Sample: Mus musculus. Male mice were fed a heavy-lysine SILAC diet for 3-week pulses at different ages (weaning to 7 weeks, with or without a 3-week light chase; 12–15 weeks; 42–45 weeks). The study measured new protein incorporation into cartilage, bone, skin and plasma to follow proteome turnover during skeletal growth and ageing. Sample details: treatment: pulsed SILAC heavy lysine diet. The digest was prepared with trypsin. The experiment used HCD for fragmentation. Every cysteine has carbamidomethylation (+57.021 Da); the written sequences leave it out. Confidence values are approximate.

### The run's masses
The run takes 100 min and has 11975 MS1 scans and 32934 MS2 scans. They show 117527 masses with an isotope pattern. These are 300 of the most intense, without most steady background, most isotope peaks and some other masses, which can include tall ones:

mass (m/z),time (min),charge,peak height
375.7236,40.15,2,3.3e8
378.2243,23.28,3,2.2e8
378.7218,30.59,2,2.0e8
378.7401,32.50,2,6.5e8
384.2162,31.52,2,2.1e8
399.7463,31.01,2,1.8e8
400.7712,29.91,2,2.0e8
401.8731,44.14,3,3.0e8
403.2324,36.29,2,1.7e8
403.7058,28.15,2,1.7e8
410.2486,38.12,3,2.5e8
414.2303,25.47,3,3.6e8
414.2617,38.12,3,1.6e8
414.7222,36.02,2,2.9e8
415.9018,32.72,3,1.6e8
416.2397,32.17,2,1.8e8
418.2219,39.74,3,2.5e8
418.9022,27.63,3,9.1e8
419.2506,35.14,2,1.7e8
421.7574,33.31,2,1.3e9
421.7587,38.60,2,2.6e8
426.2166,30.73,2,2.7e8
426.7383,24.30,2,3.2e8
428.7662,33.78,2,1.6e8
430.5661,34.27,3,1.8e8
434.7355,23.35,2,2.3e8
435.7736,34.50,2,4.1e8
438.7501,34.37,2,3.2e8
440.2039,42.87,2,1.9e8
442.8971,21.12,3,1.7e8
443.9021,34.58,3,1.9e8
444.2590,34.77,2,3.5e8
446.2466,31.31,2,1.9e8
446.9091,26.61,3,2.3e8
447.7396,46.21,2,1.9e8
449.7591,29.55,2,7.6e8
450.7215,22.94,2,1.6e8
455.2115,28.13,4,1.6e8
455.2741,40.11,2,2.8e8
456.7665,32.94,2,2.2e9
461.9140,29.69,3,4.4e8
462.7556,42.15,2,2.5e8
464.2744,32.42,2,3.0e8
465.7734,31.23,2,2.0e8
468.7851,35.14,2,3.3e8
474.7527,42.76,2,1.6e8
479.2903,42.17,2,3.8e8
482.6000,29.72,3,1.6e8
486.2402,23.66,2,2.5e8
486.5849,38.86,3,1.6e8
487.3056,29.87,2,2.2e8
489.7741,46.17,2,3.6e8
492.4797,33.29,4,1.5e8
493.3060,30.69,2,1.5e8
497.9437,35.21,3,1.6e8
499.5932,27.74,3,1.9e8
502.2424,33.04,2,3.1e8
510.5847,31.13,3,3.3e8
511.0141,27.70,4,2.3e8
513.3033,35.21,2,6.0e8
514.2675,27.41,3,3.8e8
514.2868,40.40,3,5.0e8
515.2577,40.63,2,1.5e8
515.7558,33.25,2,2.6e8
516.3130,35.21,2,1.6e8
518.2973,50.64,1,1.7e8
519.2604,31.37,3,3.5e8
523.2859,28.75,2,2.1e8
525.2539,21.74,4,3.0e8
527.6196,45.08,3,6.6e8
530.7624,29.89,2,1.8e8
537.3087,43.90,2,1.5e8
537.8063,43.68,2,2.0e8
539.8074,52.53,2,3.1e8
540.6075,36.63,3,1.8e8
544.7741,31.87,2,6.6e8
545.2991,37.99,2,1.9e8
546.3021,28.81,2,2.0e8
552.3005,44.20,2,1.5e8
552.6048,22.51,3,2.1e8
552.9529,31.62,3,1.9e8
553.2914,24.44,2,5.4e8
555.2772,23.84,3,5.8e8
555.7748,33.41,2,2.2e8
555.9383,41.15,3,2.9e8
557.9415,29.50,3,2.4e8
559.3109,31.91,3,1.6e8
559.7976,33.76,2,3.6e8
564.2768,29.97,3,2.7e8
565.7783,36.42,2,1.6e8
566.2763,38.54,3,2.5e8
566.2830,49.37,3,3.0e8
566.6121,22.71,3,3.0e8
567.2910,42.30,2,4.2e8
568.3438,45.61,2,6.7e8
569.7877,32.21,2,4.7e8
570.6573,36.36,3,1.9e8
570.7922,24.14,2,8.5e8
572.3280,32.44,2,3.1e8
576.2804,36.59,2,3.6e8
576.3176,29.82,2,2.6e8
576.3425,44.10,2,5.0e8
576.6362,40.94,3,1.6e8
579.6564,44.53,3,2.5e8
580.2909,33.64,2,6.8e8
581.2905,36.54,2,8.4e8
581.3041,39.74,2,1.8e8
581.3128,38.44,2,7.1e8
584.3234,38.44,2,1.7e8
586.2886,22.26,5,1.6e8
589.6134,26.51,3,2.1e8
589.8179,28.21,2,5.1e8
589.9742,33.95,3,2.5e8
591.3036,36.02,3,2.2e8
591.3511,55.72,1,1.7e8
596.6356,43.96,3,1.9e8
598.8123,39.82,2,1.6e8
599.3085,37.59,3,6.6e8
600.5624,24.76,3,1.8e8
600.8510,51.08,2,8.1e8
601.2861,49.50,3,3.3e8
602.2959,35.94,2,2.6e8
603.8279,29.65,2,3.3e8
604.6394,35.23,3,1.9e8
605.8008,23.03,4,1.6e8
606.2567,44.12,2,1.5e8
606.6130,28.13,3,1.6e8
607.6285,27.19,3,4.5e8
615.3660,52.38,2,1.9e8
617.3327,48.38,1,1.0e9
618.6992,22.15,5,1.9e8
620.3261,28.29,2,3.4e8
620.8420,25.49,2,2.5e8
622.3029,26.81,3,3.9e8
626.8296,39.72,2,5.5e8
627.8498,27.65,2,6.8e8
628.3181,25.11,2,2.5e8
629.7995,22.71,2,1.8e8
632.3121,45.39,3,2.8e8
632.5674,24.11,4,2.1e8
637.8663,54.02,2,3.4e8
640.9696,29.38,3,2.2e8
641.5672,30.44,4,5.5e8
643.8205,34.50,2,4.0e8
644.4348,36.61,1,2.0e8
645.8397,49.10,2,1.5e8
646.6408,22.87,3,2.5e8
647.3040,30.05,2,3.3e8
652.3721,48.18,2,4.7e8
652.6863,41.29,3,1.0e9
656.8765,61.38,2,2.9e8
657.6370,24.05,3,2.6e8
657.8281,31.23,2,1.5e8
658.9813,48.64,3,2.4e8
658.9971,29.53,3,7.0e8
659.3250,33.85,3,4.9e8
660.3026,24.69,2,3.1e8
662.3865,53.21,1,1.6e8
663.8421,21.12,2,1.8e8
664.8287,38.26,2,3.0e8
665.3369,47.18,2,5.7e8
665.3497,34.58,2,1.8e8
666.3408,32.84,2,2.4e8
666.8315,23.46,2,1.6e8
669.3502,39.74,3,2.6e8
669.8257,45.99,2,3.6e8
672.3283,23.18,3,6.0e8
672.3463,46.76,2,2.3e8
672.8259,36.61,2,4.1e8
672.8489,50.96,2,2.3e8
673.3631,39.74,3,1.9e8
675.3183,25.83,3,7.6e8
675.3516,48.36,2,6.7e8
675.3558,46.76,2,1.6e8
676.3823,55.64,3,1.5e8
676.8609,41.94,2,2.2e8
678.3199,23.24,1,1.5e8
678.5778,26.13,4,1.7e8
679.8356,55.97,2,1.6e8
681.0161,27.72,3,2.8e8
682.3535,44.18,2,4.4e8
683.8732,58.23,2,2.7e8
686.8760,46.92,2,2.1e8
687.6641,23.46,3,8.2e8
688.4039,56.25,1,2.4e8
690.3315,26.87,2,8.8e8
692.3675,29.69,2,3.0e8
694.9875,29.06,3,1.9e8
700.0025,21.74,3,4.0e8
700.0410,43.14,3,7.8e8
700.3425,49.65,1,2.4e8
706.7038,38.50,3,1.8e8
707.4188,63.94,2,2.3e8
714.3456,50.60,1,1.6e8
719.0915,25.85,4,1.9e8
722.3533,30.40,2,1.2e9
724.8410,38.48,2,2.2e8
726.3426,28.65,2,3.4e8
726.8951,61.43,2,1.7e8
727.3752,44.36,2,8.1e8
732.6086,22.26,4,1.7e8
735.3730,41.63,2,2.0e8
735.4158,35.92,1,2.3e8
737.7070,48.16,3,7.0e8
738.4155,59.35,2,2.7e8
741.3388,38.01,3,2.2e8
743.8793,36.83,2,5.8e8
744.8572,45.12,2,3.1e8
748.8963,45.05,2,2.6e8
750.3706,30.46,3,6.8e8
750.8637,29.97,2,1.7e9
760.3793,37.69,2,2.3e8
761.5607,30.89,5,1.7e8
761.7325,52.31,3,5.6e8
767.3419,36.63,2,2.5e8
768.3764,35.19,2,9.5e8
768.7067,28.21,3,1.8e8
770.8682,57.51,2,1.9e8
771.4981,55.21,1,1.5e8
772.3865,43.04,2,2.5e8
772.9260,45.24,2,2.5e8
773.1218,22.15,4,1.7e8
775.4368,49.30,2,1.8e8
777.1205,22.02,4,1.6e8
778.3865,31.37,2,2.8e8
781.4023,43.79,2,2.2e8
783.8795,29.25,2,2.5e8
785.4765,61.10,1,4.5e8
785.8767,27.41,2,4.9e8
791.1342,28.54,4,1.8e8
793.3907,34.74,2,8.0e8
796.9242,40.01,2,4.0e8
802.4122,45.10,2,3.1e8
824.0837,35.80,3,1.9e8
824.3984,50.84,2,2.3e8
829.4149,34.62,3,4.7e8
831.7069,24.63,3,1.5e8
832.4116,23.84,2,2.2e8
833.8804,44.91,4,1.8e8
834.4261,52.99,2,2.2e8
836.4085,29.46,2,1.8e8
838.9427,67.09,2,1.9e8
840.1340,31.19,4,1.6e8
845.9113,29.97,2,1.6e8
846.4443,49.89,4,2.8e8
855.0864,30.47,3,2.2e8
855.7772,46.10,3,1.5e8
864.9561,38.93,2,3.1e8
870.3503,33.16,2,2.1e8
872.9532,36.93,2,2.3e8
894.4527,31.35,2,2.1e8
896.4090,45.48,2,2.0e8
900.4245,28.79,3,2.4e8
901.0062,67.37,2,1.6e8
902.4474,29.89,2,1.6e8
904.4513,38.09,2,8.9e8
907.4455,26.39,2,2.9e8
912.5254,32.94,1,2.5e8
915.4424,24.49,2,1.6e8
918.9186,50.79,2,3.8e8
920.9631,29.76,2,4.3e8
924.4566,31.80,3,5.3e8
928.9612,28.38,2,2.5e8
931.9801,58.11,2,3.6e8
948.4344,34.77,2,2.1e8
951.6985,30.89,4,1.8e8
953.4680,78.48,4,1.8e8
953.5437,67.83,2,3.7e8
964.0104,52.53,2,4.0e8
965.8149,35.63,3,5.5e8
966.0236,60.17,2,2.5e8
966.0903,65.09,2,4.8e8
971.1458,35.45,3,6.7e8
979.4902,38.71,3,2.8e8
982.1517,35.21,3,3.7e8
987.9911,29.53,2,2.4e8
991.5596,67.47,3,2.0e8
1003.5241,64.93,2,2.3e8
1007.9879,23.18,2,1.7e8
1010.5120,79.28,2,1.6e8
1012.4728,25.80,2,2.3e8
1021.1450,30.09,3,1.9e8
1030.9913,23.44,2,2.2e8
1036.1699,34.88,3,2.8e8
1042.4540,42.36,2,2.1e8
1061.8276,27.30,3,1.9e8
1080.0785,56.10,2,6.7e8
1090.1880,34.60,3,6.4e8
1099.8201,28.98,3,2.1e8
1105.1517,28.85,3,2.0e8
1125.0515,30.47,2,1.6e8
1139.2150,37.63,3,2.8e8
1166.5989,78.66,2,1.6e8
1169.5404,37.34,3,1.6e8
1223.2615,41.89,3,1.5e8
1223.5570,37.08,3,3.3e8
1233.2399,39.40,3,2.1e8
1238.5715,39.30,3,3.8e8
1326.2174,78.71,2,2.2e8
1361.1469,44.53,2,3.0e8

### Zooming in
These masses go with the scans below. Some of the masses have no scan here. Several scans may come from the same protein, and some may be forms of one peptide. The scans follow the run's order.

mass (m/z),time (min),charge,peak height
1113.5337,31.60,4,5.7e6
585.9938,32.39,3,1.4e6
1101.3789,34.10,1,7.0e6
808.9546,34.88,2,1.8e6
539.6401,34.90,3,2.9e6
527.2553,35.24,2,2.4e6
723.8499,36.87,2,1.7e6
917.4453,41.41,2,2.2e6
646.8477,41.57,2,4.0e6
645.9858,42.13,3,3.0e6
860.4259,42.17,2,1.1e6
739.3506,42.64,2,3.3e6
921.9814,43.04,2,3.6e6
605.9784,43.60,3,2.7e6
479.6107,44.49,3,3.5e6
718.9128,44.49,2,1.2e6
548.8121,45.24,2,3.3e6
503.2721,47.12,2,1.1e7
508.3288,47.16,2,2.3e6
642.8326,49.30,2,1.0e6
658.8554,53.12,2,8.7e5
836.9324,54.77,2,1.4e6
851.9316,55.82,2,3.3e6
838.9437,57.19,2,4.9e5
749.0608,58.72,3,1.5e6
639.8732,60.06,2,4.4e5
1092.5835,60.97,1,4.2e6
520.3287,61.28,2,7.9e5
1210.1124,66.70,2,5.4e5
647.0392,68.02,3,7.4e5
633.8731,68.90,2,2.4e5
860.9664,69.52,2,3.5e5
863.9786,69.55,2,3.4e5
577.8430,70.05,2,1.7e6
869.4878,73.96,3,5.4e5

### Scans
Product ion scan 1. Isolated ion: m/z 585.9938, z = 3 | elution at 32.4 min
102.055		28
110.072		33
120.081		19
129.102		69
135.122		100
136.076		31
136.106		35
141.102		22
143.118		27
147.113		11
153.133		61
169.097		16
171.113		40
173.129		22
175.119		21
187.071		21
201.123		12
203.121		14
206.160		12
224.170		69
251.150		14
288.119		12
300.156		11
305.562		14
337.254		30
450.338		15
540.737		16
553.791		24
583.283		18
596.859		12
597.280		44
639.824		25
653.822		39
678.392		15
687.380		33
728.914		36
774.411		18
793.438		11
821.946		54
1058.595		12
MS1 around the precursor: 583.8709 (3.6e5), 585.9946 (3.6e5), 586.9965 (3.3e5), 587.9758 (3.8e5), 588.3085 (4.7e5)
Candidate: LGETYK(+6)DHENIIIAK(+6)
ID confidence: 99%
Source protein: Protein disulfide-isomerase (P4hb, P09103)
Fragment annotation: y1 (153.133) | y2 (224.170) | y3 (337.254) | y4 (450.338) | y9 (1058.595) | y10^2+ (596.859) | y11^2+ (678.392) | y12^2+ (728.914) | y13^2+ (793.438) | y14^2+ (821.946) | b2 (171.113) | b3 (300.156) | b10^2+ (597.280) | b11^2+ (653.822) | y1-H2O (135.122) | y1-NH3 (136.106) | y2-H2O (206.160) | a2 (143.118) | int(GE) (187.071) | int(GET) (288.119) | Imm-E (102.055) | Imm-H (110.072) | Imm-Y (136.076)

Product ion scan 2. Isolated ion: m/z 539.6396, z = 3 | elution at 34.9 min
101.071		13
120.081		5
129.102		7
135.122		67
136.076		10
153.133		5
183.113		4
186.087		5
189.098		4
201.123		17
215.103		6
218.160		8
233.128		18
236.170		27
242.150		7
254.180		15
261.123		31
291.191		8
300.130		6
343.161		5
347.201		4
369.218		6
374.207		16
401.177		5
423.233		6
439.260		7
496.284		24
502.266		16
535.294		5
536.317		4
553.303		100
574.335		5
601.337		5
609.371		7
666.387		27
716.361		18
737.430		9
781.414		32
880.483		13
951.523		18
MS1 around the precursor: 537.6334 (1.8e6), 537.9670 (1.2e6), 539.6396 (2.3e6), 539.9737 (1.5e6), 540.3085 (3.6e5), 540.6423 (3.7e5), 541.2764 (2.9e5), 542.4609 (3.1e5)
Candidate: TK(+6)PYIQVDIGGGQTK(+6)
ID confidence: 99%
Source protein: Endoplasmic reticulum chaperone BiP (Hspa5, P20029)
Fragment annotation: y1 (153.133) | y2 (254.180) | y4 (439.260) | y6 (553.303) | y7 (666.387) | y8 (781.414) | y9 (880.483) | b2 (236.170) | b4 (496.284) | b5 (609.371) | b6 (737.430) | b6^2+ (369.218) | b8 (951.523) | y1-H2O (135.122) | y6-H2O (535.294) | b2-H2O (218.160) | int(GQ) (186.087) | int(VD) (215.103) | int(PY-CO) (233.128) | int(IQ) (242.150) | int(PY) (261.123) | int(GGGQ) (300.130) | int(QVD) (343.161) | int(PYI) (374.207) | int(PYIQ) (502.266) | int(PYIQV) (601.337) | int(PYIQVD) (716.361) | Imm-Q (101.071) | Imm-Y (136.076)

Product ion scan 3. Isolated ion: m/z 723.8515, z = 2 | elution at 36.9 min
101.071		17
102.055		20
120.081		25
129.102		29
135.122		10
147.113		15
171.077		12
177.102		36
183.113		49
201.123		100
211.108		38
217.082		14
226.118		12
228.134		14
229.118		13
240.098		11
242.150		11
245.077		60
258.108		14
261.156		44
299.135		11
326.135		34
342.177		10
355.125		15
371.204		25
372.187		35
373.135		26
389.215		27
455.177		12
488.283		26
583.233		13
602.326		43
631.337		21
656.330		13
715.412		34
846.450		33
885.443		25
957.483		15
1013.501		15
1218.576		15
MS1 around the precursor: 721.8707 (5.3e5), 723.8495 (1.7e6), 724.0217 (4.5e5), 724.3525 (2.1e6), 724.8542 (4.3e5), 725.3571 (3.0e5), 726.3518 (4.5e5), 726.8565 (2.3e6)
Candidate: EVDEQMLNVQNK
ID confidence: 99%
Source protein: Tubulin beta-4B chain (Tubb4b, P68372) (or a close relative)
Fragment annotation: y1 (147.113) | y2 (261.156) | y3 (389.215) | y4 (488.283) | y5 (602.326) | y6 (715.412) | y7 (846.450) | y10 (1218.576) | b2 (229.118) | y1-H2O (129.102) | y3-H2O (371.204) | y3-NH3 (372.187) | y8-NH3 (957.483) | b2-H2O (211.108) | b3-H2O (326.135) | b4-H2O (455.177) | b5-H2O (583.233) | a1 (102.055) | a2 (201.123) | int(DE-CO) (217.082) | int(LN) (228.134) | int(EQ-H2O) (240.098) | int(DE) (245.077) | int(EQ) (258.108) | int(NVQ) (342.177) | int(DEQ-H2O) (355.125) | int(DEQ) (373.135) | Imm-Q (101.071)

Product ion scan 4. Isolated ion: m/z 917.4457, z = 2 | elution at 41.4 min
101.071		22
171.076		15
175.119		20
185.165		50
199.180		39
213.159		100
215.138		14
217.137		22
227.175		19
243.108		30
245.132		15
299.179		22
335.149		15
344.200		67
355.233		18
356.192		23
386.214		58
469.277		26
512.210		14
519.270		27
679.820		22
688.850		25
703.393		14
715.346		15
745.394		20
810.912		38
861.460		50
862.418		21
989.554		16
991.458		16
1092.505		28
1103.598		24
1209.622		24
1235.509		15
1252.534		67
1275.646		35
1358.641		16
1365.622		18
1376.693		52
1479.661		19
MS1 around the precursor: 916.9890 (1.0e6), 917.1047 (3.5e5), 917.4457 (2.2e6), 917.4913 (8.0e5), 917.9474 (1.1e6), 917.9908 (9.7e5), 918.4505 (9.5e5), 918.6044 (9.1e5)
Candidate: IIQNICTEFNSQPRN
ID confidence: 99%
Source protein: Vitrin (Vit, Q8VHI5)
Fragment annotation: y3 (386.214) | y6 (715.346) | y7 (862.418) | y8 (991.458) | y9 (1092.505) | y10 (1252.534) | y11 (1365.622) | y12 (1479.661) | b2 (227.175) | b3 (355.233) | b4 (469.277) | y10-NH3 (1235.509) | a2 (199.180) | int(IQN) (356.192) | Imm-Q (101.071)

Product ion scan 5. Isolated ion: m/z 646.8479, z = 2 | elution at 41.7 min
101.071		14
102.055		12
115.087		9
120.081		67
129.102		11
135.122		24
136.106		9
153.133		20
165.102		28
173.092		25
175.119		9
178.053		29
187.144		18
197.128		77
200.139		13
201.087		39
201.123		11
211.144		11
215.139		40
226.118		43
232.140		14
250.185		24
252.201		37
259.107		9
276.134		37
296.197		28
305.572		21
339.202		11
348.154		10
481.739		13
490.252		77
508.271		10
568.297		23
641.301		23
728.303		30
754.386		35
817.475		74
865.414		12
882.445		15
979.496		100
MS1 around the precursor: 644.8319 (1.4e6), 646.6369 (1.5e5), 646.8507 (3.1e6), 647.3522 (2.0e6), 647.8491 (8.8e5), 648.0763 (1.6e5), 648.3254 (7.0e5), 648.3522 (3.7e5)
Candidate: LTVPQINCDVK(+6)
ID confidence: 90%
Source protein: Vitrin (Vit, Q8VHI5)
Fragment annotation: y1 (153.133) | y2 (252.201) | y5 (641.301) | y6 (754.386) | y7 (882.445) | y8 (979.496) | y8^2+ (490.252) | b2 (215.139) | y1-H2O (135.122) | y1-NH3 (136.106) | y7-NH3 (865.414) | y8-NH3^2+ (481.739) | b2-H2O (197.128) | b3-H2O (296.197) | a2 (187.144) | int(TV) (201.123) | int(PQ) (226.118) | int(PQI) (339.202) | int(PQINCD) (728.303) | Imm-Q (101.071)

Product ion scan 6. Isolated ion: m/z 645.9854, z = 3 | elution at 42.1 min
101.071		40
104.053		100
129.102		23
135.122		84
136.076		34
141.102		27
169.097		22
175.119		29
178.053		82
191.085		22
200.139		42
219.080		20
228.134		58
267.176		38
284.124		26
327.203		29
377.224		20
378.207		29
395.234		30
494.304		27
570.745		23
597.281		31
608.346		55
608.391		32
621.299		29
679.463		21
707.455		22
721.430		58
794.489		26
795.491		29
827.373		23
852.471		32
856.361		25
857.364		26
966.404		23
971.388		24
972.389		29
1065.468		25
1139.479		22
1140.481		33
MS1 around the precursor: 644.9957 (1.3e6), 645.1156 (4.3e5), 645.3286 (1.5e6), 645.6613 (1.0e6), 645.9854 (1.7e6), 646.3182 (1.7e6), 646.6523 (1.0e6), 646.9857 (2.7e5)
Candidate: MSMK(+6)EVDEQMLNVQNK(+6)
ID confidence: 99%
Source protein: Tubulin beta-4B chain (Tubb4b, P68372) (or a close relative)
Fragment annotation: y2 (267.176) | y3 (395.234) | y4 (494.304) | y5 (608.346) | y6 (721.430) | y7 (852.471) | b2 (219.080) | b7 (827.373) | y1-H2O (135.122) | y3-H2O (377.224) | y3-NH3 (378.207) | a2 (191.085) | int(LNV) (327.203) | Imm-Q (101.071) | Imm-M (104.053)

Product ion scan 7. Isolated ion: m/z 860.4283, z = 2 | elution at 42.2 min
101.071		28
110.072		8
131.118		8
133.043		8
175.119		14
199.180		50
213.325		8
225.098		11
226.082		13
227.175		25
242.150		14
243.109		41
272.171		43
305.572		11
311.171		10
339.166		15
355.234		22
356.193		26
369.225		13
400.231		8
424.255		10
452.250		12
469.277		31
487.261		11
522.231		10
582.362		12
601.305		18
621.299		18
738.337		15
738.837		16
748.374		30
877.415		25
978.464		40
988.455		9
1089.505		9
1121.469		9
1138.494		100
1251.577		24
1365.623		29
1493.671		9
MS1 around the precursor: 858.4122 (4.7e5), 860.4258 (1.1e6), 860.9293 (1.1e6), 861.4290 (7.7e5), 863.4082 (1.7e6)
Against scan 4, the neutral mass is about 114.03 Da lighter. The peaks in common include that scan's b2, b3 and b4. Moved by the same mass: scan 4's y3 to 272.171 (y2 here), y6 to 601.305 (y5 here), y7 to 748.374 (y6 here), y8 to 877.415 (y7 here), y9 to 978.464 (y8 here).
Candidate: IIQNICTEFNSQPR
ID confidence: 99%
Source protein: Vitrin (Vit, Q8VHI5)
Fragment annotation: y1 (175.119) | y2 (272.171) | y3 (400.231) | y4 (487.261) | y5 (601.305) | y6 (748.374) | y7 (877.415) | y8 (978.464) | y9 (1138.494) | y10 (1251.577) | y11 (1365.623) | y12 (1493.671) | b2 (227.175) | b3 (355.234) | b4 (469.277) | b5 (582.362) | y9-NH3 (1121.469) | y12-H2O^2+ (738.337) | y12-NH3^2+ (738.837) | b4-NH3 (452.250) | a2 (199.180) | int(IQ) (242.150) | int(QN) (243.109) | int(IQN) (356.193) | Imm-Q (101.071) | Imm-C(cam) (133.043)

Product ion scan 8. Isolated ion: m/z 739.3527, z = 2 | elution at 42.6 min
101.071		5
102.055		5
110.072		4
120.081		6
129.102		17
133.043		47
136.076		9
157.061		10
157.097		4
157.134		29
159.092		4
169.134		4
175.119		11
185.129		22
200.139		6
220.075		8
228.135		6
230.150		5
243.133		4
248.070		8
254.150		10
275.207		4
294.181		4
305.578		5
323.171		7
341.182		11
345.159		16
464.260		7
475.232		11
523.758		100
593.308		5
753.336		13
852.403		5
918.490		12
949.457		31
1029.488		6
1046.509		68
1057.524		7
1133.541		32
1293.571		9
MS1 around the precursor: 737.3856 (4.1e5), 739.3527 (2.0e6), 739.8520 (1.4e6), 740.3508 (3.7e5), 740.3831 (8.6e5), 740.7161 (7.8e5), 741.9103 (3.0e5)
Candidate: ALCSPPVCEAFAR
ID confidence: 99%
Source protein: Carbohydrate sulfotransferase 5 (Chst5, Q9QUP4)
Fragment annotation: y1 (175.119) | y4 (464.260) | y5 (593.308) | y6 (753.336) | y7 (852.403) | y8 (949.457) | y8^2+ (475.232) | y9 (1046.509) | y9^2+ (523.758) | y10 (1133.541) | y11 (1293.571) | b2 (185.129) | b3 (345.159) | y9-NH3 (1029.488) | a2 (157.134) | int(CS-CO) (220.075) | int(CS) (248.070) | int(PPV) (294.181) | Imm-E (102.055) | Imm-F (120.081) | Imm-C(cam) (133.043)

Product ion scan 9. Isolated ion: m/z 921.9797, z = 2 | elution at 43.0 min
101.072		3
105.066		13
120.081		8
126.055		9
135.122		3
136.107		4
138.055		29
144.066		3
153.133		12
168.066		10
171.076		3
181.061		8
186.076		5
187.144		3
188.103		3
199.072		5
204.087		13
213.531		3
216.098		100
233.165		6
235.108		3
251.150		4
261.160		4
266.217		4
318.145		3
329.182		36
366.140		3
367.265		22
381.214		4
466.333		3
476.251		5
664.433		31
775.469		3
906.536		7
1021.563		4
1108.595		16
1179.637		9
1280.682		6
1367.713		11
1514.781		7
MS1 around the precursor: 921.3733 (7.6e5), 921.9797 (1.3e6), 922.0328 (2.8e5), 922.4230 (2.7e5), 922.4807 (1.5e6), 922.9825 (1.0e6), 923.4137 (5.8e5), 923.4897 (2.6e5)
Candidate: SQIFSTASDNQPTVTIK(+6)
ID confidence: 99%
Source protein: Endoplasmic reticulum chaperone BiP (Hspa5, P20029)
Fragment annotation: y1 (153.133) | y2 (266.217) | y3 (367.265) | y4 (466.333) | y6 (664.433) | y8 (906.536) | y9 (1021.563) | y10 (1108.595) | y11 (1179.637) | y12 (1280.682) | y13 (1367.713) | y14 (1514.781) | b2 (216.098) | b3 (329.182) | b4 (476.251) | y1-H2O (135.122) | y1-NH3 (136.107) | y7-NH3 (775.469) | b2-NH3 (199.072) | a2 (188.103) | int(IF-CO) (233.165) | int(FS) (235.108) | int(IF) (261.160) | Imm-Q (101.072) | Imm-F (120.081)

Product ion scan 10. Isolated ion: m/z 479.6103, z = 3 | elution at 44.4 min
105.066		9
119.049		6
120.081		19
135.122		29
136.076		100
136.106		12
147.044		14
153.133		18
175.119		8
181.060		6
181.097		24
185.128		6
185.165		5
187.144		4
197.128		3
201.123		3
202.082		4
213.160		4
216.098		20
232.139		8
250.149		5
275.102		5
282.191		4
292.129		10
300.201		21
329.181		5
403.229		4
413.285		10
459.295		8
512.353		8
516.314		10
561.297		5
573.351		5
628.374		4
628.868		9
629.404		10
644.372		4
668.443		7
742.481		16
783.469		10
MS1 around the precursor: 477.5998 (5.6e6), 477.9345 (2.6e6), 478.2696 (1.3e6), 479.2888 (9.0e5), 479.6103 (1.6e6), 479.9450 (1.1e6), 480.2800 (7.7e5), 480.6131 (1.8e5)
Candidate: YQLDK(+6)DGVVLFK(+6)
ID confidence: 99%
Source protein: Protein disulfide-isomerase (P4hb, P09103)
Fragment annotation: y1 (153.133) | y2 (300.201) | y3 (413.285) | y4 (512.353) | y6 (668.443) | y7 (783.469) | y8^2+ (459.295) | y10^2+ (573.351) | b2 (292.129) | y1-H2O (135.122) | y1-NH3 (136.106) | y2-H2O (282.191) | y11-H2O^2+ (628.374) | y11-NH3^2+ (628.868) | b2-NH3 (275.102) | int(VL-CO) (185.165) | int(VL) (213.160) | int(DK(+6)) (250.149) | Imm-F (120.081) | Imm-Y (136.076)

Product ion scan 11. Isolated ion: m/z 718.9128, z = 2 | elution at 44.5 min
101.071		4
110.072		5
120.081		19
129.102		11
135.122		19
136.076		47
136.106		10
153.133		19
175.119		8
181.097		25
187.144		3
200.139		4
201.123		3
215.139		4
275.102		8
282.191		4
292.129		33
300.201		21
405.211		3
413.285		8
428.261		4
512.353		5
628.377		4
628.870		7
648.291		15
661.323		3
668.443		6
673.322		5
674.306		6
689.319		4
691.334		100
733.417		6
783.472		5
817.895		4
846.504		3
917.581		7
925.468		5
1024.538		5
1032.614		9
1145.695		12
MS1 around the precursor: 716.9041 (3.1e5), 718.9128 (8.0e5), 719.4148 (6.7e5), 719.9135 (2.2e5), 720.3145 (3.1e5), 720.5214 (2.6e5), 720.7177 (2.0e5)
The same neutral mass as scan 10, at another charge and at about the same time. The peaks in common include that scan's b2, y1, y2, y3, y4, y6 and y7.
Candidate: YQLDK(+6)DGVVLFK(+6)
ID confidence: 99%
Source protein: Protein disulfide-isomerase (P4hb, P09103)
Fragment annotation: y1 (153.133) | y2 (300.201) | y3 (413.285) | y4 (512.353) | y6 (668.443) | y7 (783.472) | y8 (917.581) | y9 (1032.614) | y10 (1145.695) | b2 (292.129) | b3 (405.211) | b8 (925.468) | b9 (1024.538) | y1-H2O (135.122) | y1-NH3 (136.106) | y2-H2O (282.191) | y11-H2O^2+ (628.377) | y11-NH3^2+ (628.870) | b2-NH3 (275.102) | Imm-Q (101.071) | Imm-F (120.081) | Imm-Y (136.076)

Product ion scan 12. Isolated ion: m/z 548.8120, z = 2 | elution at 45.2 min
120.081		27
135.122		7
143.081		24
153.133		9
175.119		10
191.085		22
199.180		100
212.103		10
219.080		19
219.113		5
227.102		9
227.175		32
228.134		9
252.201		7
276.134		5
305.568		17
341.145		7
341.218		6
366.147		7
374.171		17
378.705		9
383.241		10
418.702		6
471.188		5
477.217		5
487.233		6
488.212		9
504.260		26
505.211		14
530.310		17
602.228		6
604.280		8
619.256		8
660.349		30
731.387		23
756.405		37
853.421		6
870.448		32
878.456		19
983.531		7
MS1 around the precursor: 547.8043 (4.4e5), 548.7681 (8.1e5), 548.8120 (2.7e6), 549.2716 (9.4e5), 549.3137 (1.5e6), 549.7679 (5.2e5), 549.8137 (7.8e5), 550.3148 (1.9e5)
Candidate: IINPEFMVK(+6)
ID confidence: 99%
Source protein: Vitrin (Vit, Q8VHI5)
Fragment annotation: y1 (153.133) | y2 (252.201) | y3 (383.241) | y4 (530.310) | y6 (756.405) | y6^2+ (378.705) | y7 (870.448) | y8 (983.531) | b2 (227.175) | b3 (341.218) | y1-H2O (135.122) | y7-NH3 (853.421) | a2 (199.180) | int(NP) (212.103) | int(PE) (227.102) | int(IN) (228.134) | int(NPE) (341.145) | int(PEF) (374.171) | int(NPEF) (488.212) | int(PEFM) (505.211) | int(PEFMV) (604.280) | Imm-F (120.081)

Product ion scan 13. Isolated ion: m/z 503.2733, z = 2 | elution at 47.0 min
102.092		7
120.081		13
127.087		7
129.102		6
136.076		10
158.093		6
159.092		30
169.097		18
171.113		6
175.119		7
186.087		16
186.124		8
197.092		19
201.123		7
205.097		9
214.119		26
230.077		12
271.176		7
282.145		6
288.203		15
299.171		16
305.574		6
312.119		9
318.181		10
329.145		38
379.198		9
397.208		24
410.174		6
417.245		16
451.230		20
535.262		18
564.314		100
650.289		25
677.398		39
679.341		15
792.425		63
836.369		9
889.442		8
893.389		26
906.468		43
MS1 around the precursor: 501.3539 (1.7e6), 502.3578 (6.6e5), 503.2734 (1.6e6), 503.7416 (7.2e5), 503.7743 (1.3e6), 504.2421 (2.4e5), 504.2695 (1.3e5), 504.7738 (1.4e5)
Candidate: VNDLIEFR
ID confidence: 99%
Source protein: Dynein axonemal heavy chain 5 (Dnah5, Q8VHE6)
Fragment annotation: y1 (175.119) | y3 (451.230) | y4 (564.314) | y5 (677.398) | y6 (792.425) | y7 (906.468) | b2 (214.119) | b3 (329.145) | y1-NH3 (158.093) | y7-NH3 (889.442) | b2-NH3 (197.092) | b3-NH3 (312.119) | a2 (186.124) | int(ND) (230.077) | Imm-F (120.081)

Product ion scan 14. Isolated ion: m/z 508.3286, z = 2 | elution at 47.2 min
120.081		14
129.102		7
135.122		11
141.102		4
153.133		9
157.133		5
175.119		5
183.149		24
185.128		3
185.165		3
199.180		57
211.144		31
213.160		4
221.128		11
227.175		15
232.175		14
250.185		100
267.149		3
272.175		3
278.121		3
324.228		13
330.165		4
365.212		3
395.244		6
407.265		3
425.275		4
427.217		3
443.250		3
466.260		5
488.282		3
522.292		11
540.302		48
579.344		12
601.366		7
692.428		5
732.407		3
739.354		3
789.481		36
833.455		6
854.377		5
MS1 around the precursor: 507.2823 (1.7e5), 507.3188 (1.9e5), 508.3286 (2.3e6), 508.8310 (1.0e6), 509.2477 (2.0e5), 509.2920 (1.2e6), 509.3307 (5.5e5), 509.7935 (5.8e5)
Candidate: IIPLLTDPK(+6)
ID confidence: 99%
Source protein: Epoxide hydrolase 1 (Ephx1, Q9D379)
Fragment annotation: y1 (153.133) | y2 (250.185) | y3 (365.212) | y4 (466.260) | y5 (579.344) | y6 (692.428) | y7 (789.481) | y7^2+ (395.244) | b2 (227.175) | b3 (324.228) | y1-H2O (135.122) | y2-H2O (232.175) | a2 (199.180) | int(IP-CO) (183.149) | int(IP) (211.144) | int(LTD) (330.165) | int(PLLT) (425.275) | int(LTDP) (427.217) | int(LLTD) (443.250) | int(PLLTD) (540.302)

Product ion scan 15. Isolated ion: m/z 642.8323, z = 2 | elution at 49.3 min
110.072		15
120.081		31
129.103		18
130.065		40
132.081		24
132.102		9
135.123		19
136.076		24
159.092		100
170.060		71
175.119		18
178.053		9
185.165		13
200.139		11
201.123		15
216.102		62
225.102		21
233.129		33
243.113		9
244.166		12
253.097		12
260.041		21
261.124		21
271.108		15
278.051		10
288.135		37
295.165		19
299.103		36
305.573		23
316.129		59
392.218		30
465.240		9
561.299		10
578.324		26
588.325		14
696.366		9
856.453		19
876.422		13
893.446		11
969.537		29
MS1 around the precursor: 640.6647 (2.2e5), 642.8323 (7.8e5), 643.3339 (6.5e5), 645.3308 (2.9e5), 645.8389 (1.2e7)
Candidate: WELSK(+6)DQPYL
ID confidence: 99%
Source protein: NADH dehydrogenase [ubiquinone] 1 alpha subcomplex subunit 7 (Ndufa7, Q9Z1P6)
Fragment annotation: y1 (132.102) | y2 (295.165) | y3 (392.218) | y7 (856.453) | y8 (969.537) | b2 (316.129) | b7 (893.446) | b7-NH3 (876.422) | a2 (288.135) | int(SK(+6)DQ) (465.240) | Imm-Y (136.076) | Imm-W (159.092)

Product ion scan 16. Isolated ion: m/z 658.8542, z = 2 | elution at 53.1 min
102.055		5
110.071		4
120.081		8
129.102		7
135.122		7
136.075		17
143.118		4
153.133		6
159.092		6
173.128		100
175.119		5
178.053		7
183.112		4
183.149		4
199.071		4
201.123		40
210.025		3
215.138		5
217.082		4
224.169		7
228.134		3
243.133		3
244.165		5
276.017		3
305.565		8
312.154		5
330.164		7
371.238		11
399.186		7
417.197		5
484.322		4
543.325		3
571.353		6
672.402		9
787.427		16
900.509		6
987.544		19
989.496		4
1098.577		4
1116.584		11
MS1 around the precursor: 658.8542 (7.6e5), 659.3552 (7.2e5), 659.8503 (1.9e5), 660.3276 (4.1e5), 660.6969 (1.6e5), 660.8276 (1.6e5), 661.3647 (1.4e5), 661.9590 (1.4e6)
Candidate: SLESLDTSLFAK(+6)
ID confidence: 99%
Source protein: Splicing factor 3A subunit 3 (Sf3a3, Q9D554)
Fragment annotation: y1 (153.133) | y2 (224.169) | y3 (371.238) | y4 (484.322) | y5 (571.353) | y6 (672.402) | y7 (787.427) | y8 (900.509) | y9 (987.544) | y10 (1116.584) | b2 (201.123) | b3 (330.164) | b4 (417.197) | y1-H2O (135.122) | y10-H2O (1098.577) | b2-H2O (183.112) | b3-H2O (312.154) | b4-H2O (399.186) | a2 (173.128) | int(ES-H2O) (199.071) | int(LE-CO) (215.138) | int(ES) (217.082) | int(LE) (243.133) | Imm-E (102.055) | Imm-F (120.081)

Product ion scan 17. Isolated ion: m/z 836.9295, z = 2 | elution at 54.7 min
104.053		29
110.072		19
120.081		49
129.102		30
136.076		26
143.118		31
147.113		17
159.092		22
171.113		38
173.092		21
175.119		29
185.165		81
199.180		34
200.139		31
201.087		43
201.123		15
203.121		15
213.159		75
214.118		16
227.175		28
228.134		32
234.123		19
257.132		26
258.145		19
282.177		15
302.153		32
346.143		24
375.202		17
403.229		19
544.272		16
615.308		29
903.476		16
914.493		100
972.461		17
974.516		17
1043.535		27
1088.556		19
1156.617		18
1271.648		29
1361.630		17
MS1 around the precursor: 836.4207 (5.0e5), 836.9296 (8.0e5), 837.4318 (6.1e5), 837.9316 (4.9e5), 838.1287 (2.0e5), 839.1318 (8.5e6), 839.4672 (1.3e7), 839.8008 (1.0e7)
Candidate: VLVGANFEEVAFDEK(+6)
ID confidence: 90%
Source protein: Protein disulfide-isomerase (P4hb, P09103)
Fragment annotation: y2 (282.177) | y4 (544.272) | y5 (615.308) | y8 (972.461) | y12 (1361.630) | b2 (213.159) | a2 (185.165) | int(VGA) (228.134) | Imm-F (120.081)
Probably co-isolated: AVMVDLEPTVVDEVR (2+, m/z 836.43): b2 (171.113) | y1 (175.119) | b3 (302.153) | y3 (403.229) | y8 (914.493) | y9 (1043.535) | y10 (1156.617) | y11 (1271.648)

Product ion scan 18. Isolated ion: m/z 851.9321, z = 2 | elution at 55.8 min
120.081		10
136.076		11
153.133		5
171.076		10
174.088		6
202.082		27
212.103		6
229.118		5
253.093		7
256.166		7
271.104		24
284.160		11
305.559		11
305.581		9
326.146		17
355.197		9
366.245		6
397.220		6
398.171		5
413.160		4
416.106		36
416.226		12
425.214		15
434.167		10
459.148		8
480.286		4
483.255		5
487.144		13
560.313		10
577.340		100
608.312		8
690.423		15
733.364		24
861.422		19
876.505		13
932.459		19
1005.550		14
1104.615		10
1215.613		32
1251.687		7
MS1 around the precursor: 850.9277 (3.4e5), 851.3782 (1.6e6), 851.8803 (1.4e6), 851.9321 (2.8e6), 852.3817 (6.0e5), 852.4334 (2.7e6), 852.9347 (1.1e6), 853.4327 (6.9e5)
Candidate: NSSYFVEWIPNNVK(+6)
ID confidence: 99%
Source protein: Tubulin beta-4B chain (Tubb4b, P68372) (or a close relative)
Fragment annotation: y1 (153.133) | y3 (366.245) | y4 (480.286) | y5 (577.340) | y6 (690.423) | y7 (876.505) | y8 (1005.550) | y9 (1104.615) | y10 (1251.687) | b2 (202.082) | y5-NH3 (560.313) | b3-H2O (271.104) | b4-H2O (434.167) | a2 (174.088) | int(PN) (212.103) | int(VE) (229.118) | int(PNN) (326.146) | int(WIP) (397.220) | int(SYF) (398.171) | int(PNNV) (425.214) | Imm-F (120.081) | Imm-Y (136.076)

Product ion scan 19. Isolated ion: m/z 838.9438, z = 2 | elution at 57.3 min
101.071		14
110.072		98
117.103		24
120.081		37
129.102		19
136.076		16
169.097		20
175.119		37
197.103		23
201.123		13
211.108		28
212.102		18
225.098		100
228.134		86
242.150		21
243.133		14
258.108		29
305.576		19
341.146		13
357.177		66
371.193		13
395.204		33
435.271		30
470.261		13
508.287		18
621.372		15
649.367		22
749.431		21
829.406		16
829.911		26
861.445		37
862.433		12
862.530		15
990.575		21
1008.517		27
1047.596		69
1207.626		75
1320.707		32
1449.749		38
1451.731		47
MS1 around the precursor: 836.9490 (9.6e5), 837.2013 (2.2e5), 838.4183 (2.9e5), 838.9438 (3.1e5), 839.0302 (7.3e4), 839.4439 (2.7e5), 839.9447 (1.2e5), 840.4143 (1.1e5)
Candidate: VQELCGGALQLLGYR
ID confidence: 99%
Source protein: Carbohydrate sulfotransferase 5 (Chst5, Q9QUP4)
Fragment annotation: y1 (175.119) | y3 (395.204) | y4 (508.287) | y5 (621.372) | y6 (749.431) | y9 (990.575) | y10 (1047.596) | y11 (1207.626) | y12 (1320.707) | y13 (1449.749) | b2 (228.134) | b3 (357.177) | b4 (470.261) | b2-NH3 (211.108) | int(LQ) (242.150) | int(EL) (243.133) | int(QE) (258.108) | int(QEL) (371.193) | Imm-Q (101.071) | Imm-Y (136.076)

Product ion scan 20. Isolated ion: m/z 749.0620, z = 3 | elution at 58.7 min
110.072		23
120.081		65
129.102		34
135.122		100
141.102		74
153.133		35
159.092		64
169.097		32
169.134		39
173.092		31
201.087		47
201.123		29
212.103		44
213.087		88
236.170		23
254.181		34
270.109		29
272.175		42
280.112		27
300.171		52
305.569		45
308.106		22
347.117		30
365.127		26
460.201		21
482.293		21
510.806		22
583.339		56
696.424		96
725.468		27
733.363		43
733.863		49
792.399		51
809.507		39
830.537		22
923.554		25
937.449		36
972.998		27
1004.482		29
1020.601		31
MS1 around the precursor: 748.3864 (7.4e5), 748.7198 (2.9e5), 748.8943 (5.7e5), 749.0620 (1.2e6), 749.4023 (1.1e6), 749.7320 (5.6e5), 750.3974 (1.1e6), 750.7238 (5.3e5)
Candidate: K(+6)IWCFGPDGTGPNILTDITK(+6)
ID confidence: 90%
Source protein: Elongation factor 2 (Eef2, P58252)
Fragment annotation: y1 (153.133) | y2 (254.181) | y4 (482.293) | y5 (583.339) | y6 (696.424) | y7 (809.507) | y8 (923.554) | y9 (1020.601) | y9^2+ (510.806) | y1-H2O (135.122) | y2-H2O (236.170) | int(GPD) (270.109) | int(CFG) (365.127) | int(IWC) (460.201) | Imm-F (120.081) | Imm-W (159.092)

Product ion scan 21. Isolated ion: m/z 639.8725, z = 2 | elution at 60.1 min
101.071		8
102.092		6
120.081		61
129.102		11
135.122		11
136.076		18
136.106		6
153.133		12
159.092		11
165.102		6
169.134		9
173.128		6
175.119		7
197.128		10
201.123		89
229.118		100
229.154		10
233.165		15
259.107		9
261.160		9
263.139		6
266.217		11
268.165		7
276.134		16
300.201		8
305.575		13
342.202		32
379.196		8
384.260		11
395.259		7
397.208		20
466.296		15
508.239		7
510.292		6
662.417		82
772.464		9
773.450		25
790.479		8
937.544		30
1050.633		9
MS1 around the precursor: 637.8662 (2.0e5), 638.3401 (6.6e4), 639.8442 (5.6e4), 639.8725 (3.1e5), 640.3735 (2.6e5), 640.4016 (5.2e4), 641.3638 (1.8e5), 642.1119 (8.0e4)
Candidate: DLLFQPVAELK(+6)
ID confidence: 99%
Source protein: ATP-dependent 6-phosphofructokinase, platelet type (Pfkp, Q9WUA3)
Fragment annotation: y1 (153.133) | y2 (266.217) | y3 (395.259) | y4 (466.296) | y6 (662.417) | y7 (790.479) | y8 (937.544) | y9 (1050.633) | b2 (229.118) | b3 (342.202) | y1-H2O (135.122) | y1-NH3 (136.106) | y7-H2O (772.464) | y7-NH3 (773.450) | a2 (201.123) | int(PV-CO) (169.134) | int(PV) (197.128) | int(LF-CO) (233.165) | int(LF) (261.160) | int(PVA) (268.165) | int(FQ) (276.134) | int(PVAE) (397.208) | int(PVAEL) (510.292) | Imm-Q (101.071) | Imm-F (120.081)

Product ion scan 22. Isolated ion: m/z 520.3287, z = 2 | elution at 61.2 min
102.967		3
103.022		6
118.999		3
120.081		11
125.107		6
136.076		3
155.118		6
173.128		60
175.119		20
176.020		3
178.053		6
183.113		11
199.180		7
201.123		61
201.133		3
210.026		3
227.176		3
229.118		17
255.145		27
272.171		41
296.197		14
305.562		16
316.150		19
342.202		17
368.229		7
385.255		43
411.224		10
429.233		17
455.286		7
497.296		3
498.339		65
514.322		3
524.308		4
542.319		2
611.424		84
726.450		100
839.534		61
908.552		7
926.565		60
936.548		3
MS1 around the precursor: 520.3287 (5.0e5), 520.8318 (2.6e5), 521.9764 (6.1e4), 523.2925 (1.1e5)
Candidate: LSLDLLLPR
ID confidence: 99%
Source protein: Carbohydrate sulfotransferase 5 (Chst5, Q9QUP4)
Fragment annotation: y1 (175.119) | y2 (272.171) | y3 (385.255) | y4 (498.339) | y5 (611.424) | y6 (726.450) | y7 (839.534) | y8 (926.565) | b2 (201.123) | b4 (429.233) | b5 (542.319) | y2-NH3 (255.145) | y3-NH3 (368.229) | y8-H2O (908.552) | b2-H2O (183.113) | b3-H2O (296.197) | b4-H2O (411.224) | b5-H2O (524.308) | a2 (173.128) | a5 (514.322) | int(LL-CO) (199.180) | int(LL) (227.176) | int(LD) (229.118) | int(SLD) (316.150) | int(LDL) (342.202) | int(LDLL) (455.286)

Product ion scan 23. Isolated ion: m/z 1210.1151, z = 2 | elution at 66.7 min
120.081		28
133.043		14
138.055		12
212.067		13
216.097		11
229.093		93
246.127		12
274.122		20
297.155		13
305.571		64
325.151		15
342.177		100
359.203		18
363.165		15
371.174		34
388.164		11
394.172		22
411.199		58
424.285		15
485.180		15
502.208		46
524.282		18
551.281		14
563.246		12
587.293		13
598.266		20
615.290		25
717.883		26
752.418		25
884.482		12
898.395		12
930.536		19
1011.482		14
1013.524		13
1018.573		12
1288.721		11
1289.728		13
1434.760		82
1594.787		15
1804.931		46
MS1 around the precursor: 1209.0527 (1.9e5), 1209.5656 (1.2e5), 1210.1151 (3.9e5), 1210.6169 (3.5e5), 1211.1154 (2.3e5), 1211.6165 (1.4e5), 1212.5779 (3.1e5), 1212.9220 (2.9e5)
Candidate: NNLCLPICPPNIESMEILGTK(+6)
ID confidence: 90%
Source protein: Lymphocyte antigen 6A-2/6E-1 (Ly6a, P05533)
Fragment annotation: y4 (424.285) | y8 (884.482) | y9 (1013.524) | y13 (1434.760) | y13^2+ (717.883) | y14 (1594.787) | y16 (1804.931) | b2 (229.093) | b3 (342.177) | b4 (502.208) | b5 (615.290) | b2-NH3 (212.067) | b3-NH3 (325.151) | b4-NH3 (485.180) | b5-NH3 (598.266) | a5 (587.293) | int(LC-CO) (246.127) | int(LC) (274.122) | int(CLP) (371.174) | int(NLC) (388.164) | int(PPNIE) (551.281) | Imm-C(cam) (133.043)

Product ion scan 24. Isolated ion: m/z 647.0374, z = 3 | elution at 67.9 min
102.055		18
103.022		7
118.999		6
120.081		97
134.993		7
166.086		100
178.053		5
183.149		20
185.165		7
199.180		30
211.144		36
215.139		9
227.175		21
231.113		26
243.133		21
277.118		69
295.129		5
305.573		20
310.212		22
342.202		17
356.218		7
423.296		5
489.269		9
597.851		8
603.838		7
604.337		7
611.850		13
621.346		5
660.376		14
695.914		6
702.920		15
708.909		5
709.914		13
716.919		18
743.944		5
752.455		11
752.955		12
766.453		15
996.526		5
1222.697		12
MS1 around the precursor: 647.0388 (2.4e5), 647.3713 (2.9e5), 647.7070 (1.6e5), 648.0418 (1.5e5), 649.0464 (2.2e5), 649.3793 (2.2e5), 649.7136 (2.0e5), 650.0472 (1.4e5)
Candidate: LLDFIKHNQLPLVIEF
ID confidence: 99%
Source protein: Protein disulfide-isomerase (P4hb, P09103)
Fragment annotation: y1 (166.086) | y2 (295.129) | b2 (227.175) | b3 (342.202) | b4 (489.269) | b10 (1222.697) | b10^2+ (611.850) | b11^2+ (660.376) | b12^2+ (716.919) | b13^2+ (766.453) | y2-H2O (277.118) | a2 (199.180) | int(LP-CO) (183.149) | int(LP) (211.144) | int(IE-CO) (215.139) | int(IE) (243.133) | int(PLV) (310.212) | int(LPLV) (423.296) | Imm-E (102.055) | Imm-F (120.081)

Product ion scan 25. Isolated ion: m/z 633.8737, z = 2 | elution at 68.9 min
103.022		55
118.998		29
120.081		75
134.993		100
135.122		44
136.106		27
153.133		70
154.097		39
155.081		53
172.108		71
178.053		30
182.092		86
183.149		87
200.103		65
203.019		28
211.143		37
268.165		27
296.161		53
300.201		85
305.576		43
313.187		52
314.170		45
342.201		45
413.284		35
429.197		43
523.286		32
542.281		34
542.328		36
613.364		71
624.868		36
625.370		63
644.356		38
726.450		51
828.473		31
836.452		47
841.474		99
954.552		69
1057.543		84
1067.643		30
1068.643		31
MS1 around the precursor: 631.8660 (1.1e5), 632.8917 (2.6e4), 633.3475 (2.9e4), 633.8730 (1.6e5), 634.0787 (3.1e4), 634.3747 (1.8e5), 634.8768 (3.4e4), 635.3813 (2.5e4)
Candidate: QALLDIAELFK(+6)
ID confidence: 99%
Source protein: Carnitine O-palmitoyltransferase 1, muscle isoform (Cpt1b, Q924X2)
Fragment annotation: y1 (153.133) | y2 (300.201) | y3 (413.284) | y4 (542.328) | y5 (613.364) | y6 (726.450) | y7 (841.474) | y8 (954.552) | y9 (1067.643) | b2 (200.103) | b3 (313.187) | y1-H2O (135.122) | y1-NH3 (136.106) | b2-H2O (182.092) | b3-NH3 (296.161) | b5-H2O (523.286) | b8-H2O (836.452) | a2 (172.108) | precursor-H2O^2+ (624.868) | int(IAE) (314.170) | int(LLD) (342.201) | int(DIAE) (429.197) | Imm-F (120.081) | y9 M+1 (1068.643)

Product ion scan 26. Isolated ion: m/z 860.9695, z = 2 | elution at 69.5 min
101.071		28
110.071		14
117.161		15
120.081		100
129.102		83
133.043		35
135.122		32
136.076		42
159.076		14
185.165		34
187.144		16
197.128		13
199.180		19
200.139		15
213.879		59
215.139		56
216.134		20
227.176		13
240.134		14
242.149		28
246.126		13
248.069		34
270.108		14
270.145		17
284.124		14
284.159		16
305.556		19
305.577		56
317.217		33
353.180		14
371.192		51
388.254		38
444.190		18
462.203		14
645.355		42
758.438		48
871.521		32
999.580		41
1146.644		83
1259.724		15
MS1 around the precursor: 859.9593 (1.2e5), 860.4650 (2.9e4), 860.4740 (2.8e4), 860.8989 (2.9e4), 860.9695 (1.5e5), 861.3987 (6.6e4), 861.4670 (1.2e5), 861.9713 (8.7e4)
Candidate: ITSCIFQLLQEAGIK
ID confidence: 99%
Source protein: Bifunctional phosphoribosylaminoimidazole carboxylase/phosphoribosylaminoimidazole succinocarboxamide synthetase (Paics, Q9DCL9)
Fragment annotation: y3 (317.217) | y4 (388.254) | y6 (645.355) | y7 (758.438) | y8 (871.521) | y9 (999.580) | y10 (1146.644) | y11 (1259.724) | b2 (215.139) | b4 (462.203) | y1-H2O (129.102) | b2-H2O (197.128) | b3-H2O (284.159) | b4-H2O (444.190) | a2 (187.144) | int(LL-CO) (199.180) | int(LL) (227.176) | int(QL) (242.149) | int(SC) (248.069) | int(LQE-H2O) (353.180) | int(LQE) (371.192) | Imm-Q (101.071) | Imm-F (120.081) | Imm-C(cam) (133.043)

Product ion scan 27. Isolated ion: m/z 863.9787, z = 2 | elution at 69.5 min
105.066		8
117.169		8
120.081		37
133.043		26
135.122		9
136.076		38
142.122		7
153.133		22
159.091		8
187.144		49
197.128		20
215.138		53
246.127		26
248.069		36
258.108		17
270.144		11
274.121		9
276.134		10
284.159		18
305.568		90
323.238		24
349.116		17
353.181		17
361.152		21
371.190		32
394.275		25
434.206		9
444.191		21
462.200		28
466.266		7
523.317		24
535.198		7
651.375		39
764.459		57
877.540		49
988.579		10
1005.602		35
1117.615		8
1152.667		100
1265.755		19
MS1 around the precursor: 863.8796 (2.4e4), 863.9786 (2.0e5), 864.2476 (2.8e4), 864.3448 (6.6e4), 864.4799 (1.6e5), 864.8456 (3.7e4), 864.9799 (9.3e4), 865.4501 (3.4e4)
Relative to scan 26, this peptide measures about 6.02 Da heavier. Recurring here: scan 26's b2 and b4. Moved by the same mass: scan 26's y3 to 323.238, y4 to 394.275, y6 to 651.375, y7 to 764.459, y8 to 877.540.
Candidate: ITSCIFQLLQEAGIK(+6)
ID confidence: 99%
Source protein: Bifunctional phosphoribosylaminoimidazole carboxylase/phosphoribosylaminoimidazole succinocarboxamide synthetase (Paics, Q9DCL9)
Fragment annotation: y1 (153.133) | y3 (323.238) | y4 (394.275) | y5 (523.317) | y6 (651.375) | y7 (764.459) | y8 (877.540) | y9 (1005.602) | y10 (1152.667) | y11 (1265.755) | b2 (215.138) | b4 (462.200) | y1-H2O (135.122) | y9-NH3 (988.579) | b2-H2O (197.128) | b3-H2O (284.159) | b4-H2O (444.191) | a2 (187.144) | a4 (434.206) | int(CI-CO) (246.127) | int(SC) (248.069) | int(QE) (258.108) | int(CI) (274.121) | int(FQ) (276.134) | int(TSC) (349.116) | int(LQE-H2O) (353.181) | int(SCI) (361.152) | int(LQE) (371.190) | Imm-F (120.081) | Imm-C(cam) (133.043)

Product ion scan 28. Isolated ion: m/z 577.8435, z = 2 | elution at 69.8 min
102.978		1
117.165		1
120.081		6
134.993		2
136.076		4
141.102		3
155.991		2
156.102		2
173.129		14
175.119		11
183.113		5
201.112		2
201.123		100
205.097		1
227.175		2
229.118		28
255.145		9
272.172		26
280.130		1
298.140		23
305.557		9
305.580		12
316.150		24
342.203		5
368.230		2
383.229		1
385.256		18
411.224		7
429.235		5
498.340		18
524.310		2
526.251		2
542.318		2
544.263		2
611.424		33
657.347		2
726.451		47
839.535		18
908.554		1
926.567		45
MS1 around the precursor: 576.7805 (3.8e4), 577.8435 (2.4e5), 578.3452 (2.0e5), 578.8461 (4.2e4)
Relative to scan 22, the neutral mass is about 115.03 Da heavier. The peaks in common include scan 22's y1, y2, y3, y4, y5, y6, y7 and y8. Moved by the same mass: scan 22's b2 to 316.150 (b3 here), b4 to 544.263 (b5 here), b5 to 657.347 (b6 here).
Candidate: DLSLDLLLPR
ID confidence: 99%
Source protein: Carbohydrate sulfotransferase 5 (Chst5, Q9QUP4)
Fragment annotation: y1 (175.119) | y2 (272.172) | y3 (385.256) | y4 (498.340) | y5 (611.424) | y6 (726.451) | y7 (839.535) | y8 (926.567) | b2 (229.118) | b3 (316.150) | b4 (429.235) | b5 (544.263) | b6 (657.347) | y2-NH3 (255.145) | y3-NH3 (368.230) | y8-H2O (908.554) | b3-H2O (298.140) | b4-H2O (411.224) | b5-H2O (526.251) | a2 (201.123) | int(LL) (227.175) | int(LDL) (342.203)

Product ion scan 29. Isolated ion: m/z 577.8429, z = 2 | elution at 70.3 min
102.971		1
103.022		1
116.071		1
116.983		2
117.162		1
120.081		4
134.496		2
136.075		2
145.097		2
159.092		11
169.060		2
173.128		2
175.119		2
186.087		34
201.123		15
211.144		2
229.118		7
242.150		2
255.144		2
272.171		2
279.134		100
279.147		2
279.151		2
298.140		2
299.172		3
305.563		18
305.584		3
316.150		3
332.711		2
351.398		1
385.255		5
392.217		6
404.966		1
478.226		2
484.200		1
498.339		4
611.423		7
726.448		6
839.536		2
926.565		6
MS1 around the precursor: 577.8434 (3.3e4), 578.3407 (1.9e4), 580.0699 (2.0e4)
Same precursor as scan 28 and at about the same time. Recurring here: that scan's y1, y2, y3, y4, y5, y6, y7 and y8.
Candidate: DLSLDLLLPR
ID confidence: 99%
Source protein: Carbohydrate sulfotransferase 5 (Chst5, Q9QUP4)
Fragment annotation: y1 (175.119) | y2 (272.171) | y3 (385.255) | y4 (498.339) | y5 (611.423) | y6 (726.448) | y7 (839.536) | y8 (926.565) | b2 (229.118) | b3 (316.150) | y2-NH3 (255.144) | b3-H2O (298.140) | a2 (201.123)

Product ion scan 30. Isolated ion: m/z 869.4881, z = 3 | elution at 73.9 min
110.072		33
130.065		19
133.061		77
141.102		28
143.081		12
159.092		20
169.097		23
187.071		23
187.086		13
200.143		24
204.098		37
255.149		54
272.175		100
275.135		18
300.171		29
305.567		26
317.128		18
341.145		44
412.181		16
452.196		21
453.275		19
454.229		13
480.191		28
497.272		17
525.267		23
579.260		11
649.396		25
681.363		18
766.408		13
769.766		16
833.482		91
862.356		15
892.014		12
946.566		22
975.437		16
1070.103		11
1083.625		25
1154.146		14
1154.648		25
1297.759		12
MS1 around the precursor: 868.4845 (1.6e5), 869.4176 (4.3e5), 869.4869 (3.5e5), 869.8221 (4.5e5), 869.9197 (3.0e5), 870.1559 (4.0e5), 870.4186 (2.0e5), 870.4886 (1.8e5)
Candidate: WLPAGDALLQMITIHLPSPVTAQK(+6)
ID confidence: 90%
Source protein: Elongation factor 2 (Eef2, P58252)
Fragment annotation: y4 (453.275) | y6 (649.396) | y8 (833.482) | y9 (946.566) | y10 (1083.625) | y12 (1297.759) | y16^2+ (892.014) | y20^2+ (1070.103) | y22^2+ (1154.146) | y22^3+ (769.766) | b2 (300.171) | a2 (272.175) | int(PA-CO) (141.102) | int(PA) (169.097) | int(DA) (187.071) | int(PAGD) (341.145) | int(PAGDA) (412.181) | int(PVTAQ) (497.272) | int(PAGDAL) (525.267) | Imm-H (110.072) | Imm-W (159.092) | y22^2+ M+1 (1154.648)

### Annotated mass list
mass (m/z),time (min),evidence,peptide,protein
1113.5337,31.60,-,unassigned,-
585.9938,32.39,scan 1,LGETYK(+6)DHENIIIAK(+6),P4hb
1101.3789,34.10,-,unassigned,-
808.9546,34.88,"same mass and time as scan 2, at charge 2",TK(+6)PYIQVDIGGGQTK(+6),Hspa5
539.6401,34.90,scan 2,TK(+6)PYIQVDIGGGQTK(+6),Hspa5
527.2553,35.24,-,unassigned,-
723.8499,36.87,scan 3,EVDEQMLNVQNK,Tubb4b (or a close relative)
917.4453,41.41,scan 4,IIQNICTEFNSQPRN,Vit
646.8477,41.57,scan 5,LTVPQINCDVK(+6),Vit
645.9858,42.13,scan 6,MSMK(+6)EVDEQMLNVQNK(+6),Tubb4b (or a close relative)
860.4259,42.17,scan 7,IIQNICTEFNSQPR,Vit
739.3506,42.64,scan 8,ALCSPPVCEAFAR,Chst5
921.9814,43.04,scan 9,SQIFSTASDNQPTVTIK(+6),Hspa5
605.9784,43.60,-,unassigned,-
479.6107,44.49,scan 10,YQLDK(+6)DGVVLFK(+6),P4hb
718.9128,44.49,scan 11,YQLDK(+6)DGVVLFK(+6),P4hb
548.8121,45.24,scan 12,IINPEFMVK(+6),Vit
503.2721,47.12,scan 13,VNDLIEFR,Dnah5
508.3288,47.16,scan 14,IIPLLTDPK(+6),Ephx1
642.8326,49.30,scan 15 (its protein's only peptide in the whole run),WELSK(+6)DQPYL,Ndufa7 (rests on one peptide)
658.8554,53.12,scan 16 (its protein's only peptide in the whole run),SLESLDTSLFAK(+6),Sf3a3 (rests on one peptide)
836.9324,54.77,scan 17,VLVGANFEEVAFDEK(+6),P4hb
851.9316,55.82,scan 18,NSSYFVEWIPNNVK(+6),Tubb4b (or a close relative)
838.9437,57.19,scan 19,VQELCGGALQLLGYR,Chst5
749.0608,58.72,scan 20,K(+6)IWCFGPDGTGPNILTDITK(+6),Eef2
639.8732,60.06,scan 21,DLLFQPVAELK(+6),Pfkp
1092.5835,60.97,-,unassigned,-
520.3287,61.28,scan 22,LSLDLLLPR,Chst5
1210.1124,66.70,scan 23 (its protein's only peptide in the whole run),NNLCLPICPPNIESMEILGTK(+6),Ly6a (rests on one peptide)
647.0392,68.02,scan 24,LLDFIKHNQLPLVIEF,P4hb
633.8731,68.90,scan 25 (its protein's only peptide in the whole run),QALLDIAELFK(+6),Cpt1b (rests on one peptide)
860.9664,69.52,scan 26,ITSCIFQLLQEAGIK,Paics
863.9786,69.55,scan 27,ITSCIFQLLQEAGIK(+6),Paics
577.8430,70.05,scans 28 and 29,DLSLDLLLPR,Chst5
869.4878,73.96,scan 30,WLPAGDALLQMITIHLPSPVTAQK(+6),Eef2

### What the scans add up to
- Scans 1, 10, 11, 17 and 24: 4 peptides of Protein disulfide-isomerase (P4hb, P09103). These scans cover residues 198-209, 227-242, 373-387 and 412-426 of its 509 residues.
- Scans 2 and 9: 2 peptides of Endoplasmic reticulum chaperone BiP (Hspa5, P20029). These scans cover residues 125-139 and 449-465 of its 655 residues.
- Scans 3, 6 and 18: 3 peptides of Tubulin beta-4B chain (Tubb4b, P68372). These scans cover residues 321-350 of its 445 residues. Each could also come from a close relative.
- Scans 4, 5, 7 and 12: 4 peptides of Vitrin (Vit, Q8VHI5). These scans cover residues 39-49, 53-61 and 636-650 of its 650 residues.
- Scans 8, 19, 22, 28 and 29: 4 peptides of Carbohydrate sulfotransferase 5 (Chst5, Q9QUP4). These scans cover residues 128-140, 345-359 and 369-378 of its 395 residues.
- Scans 20 and 30: 2 peptides of Elongation factor 2 (Eef2, P58252). These scans cover residues 343-366 and 648-667 of its 858 residues.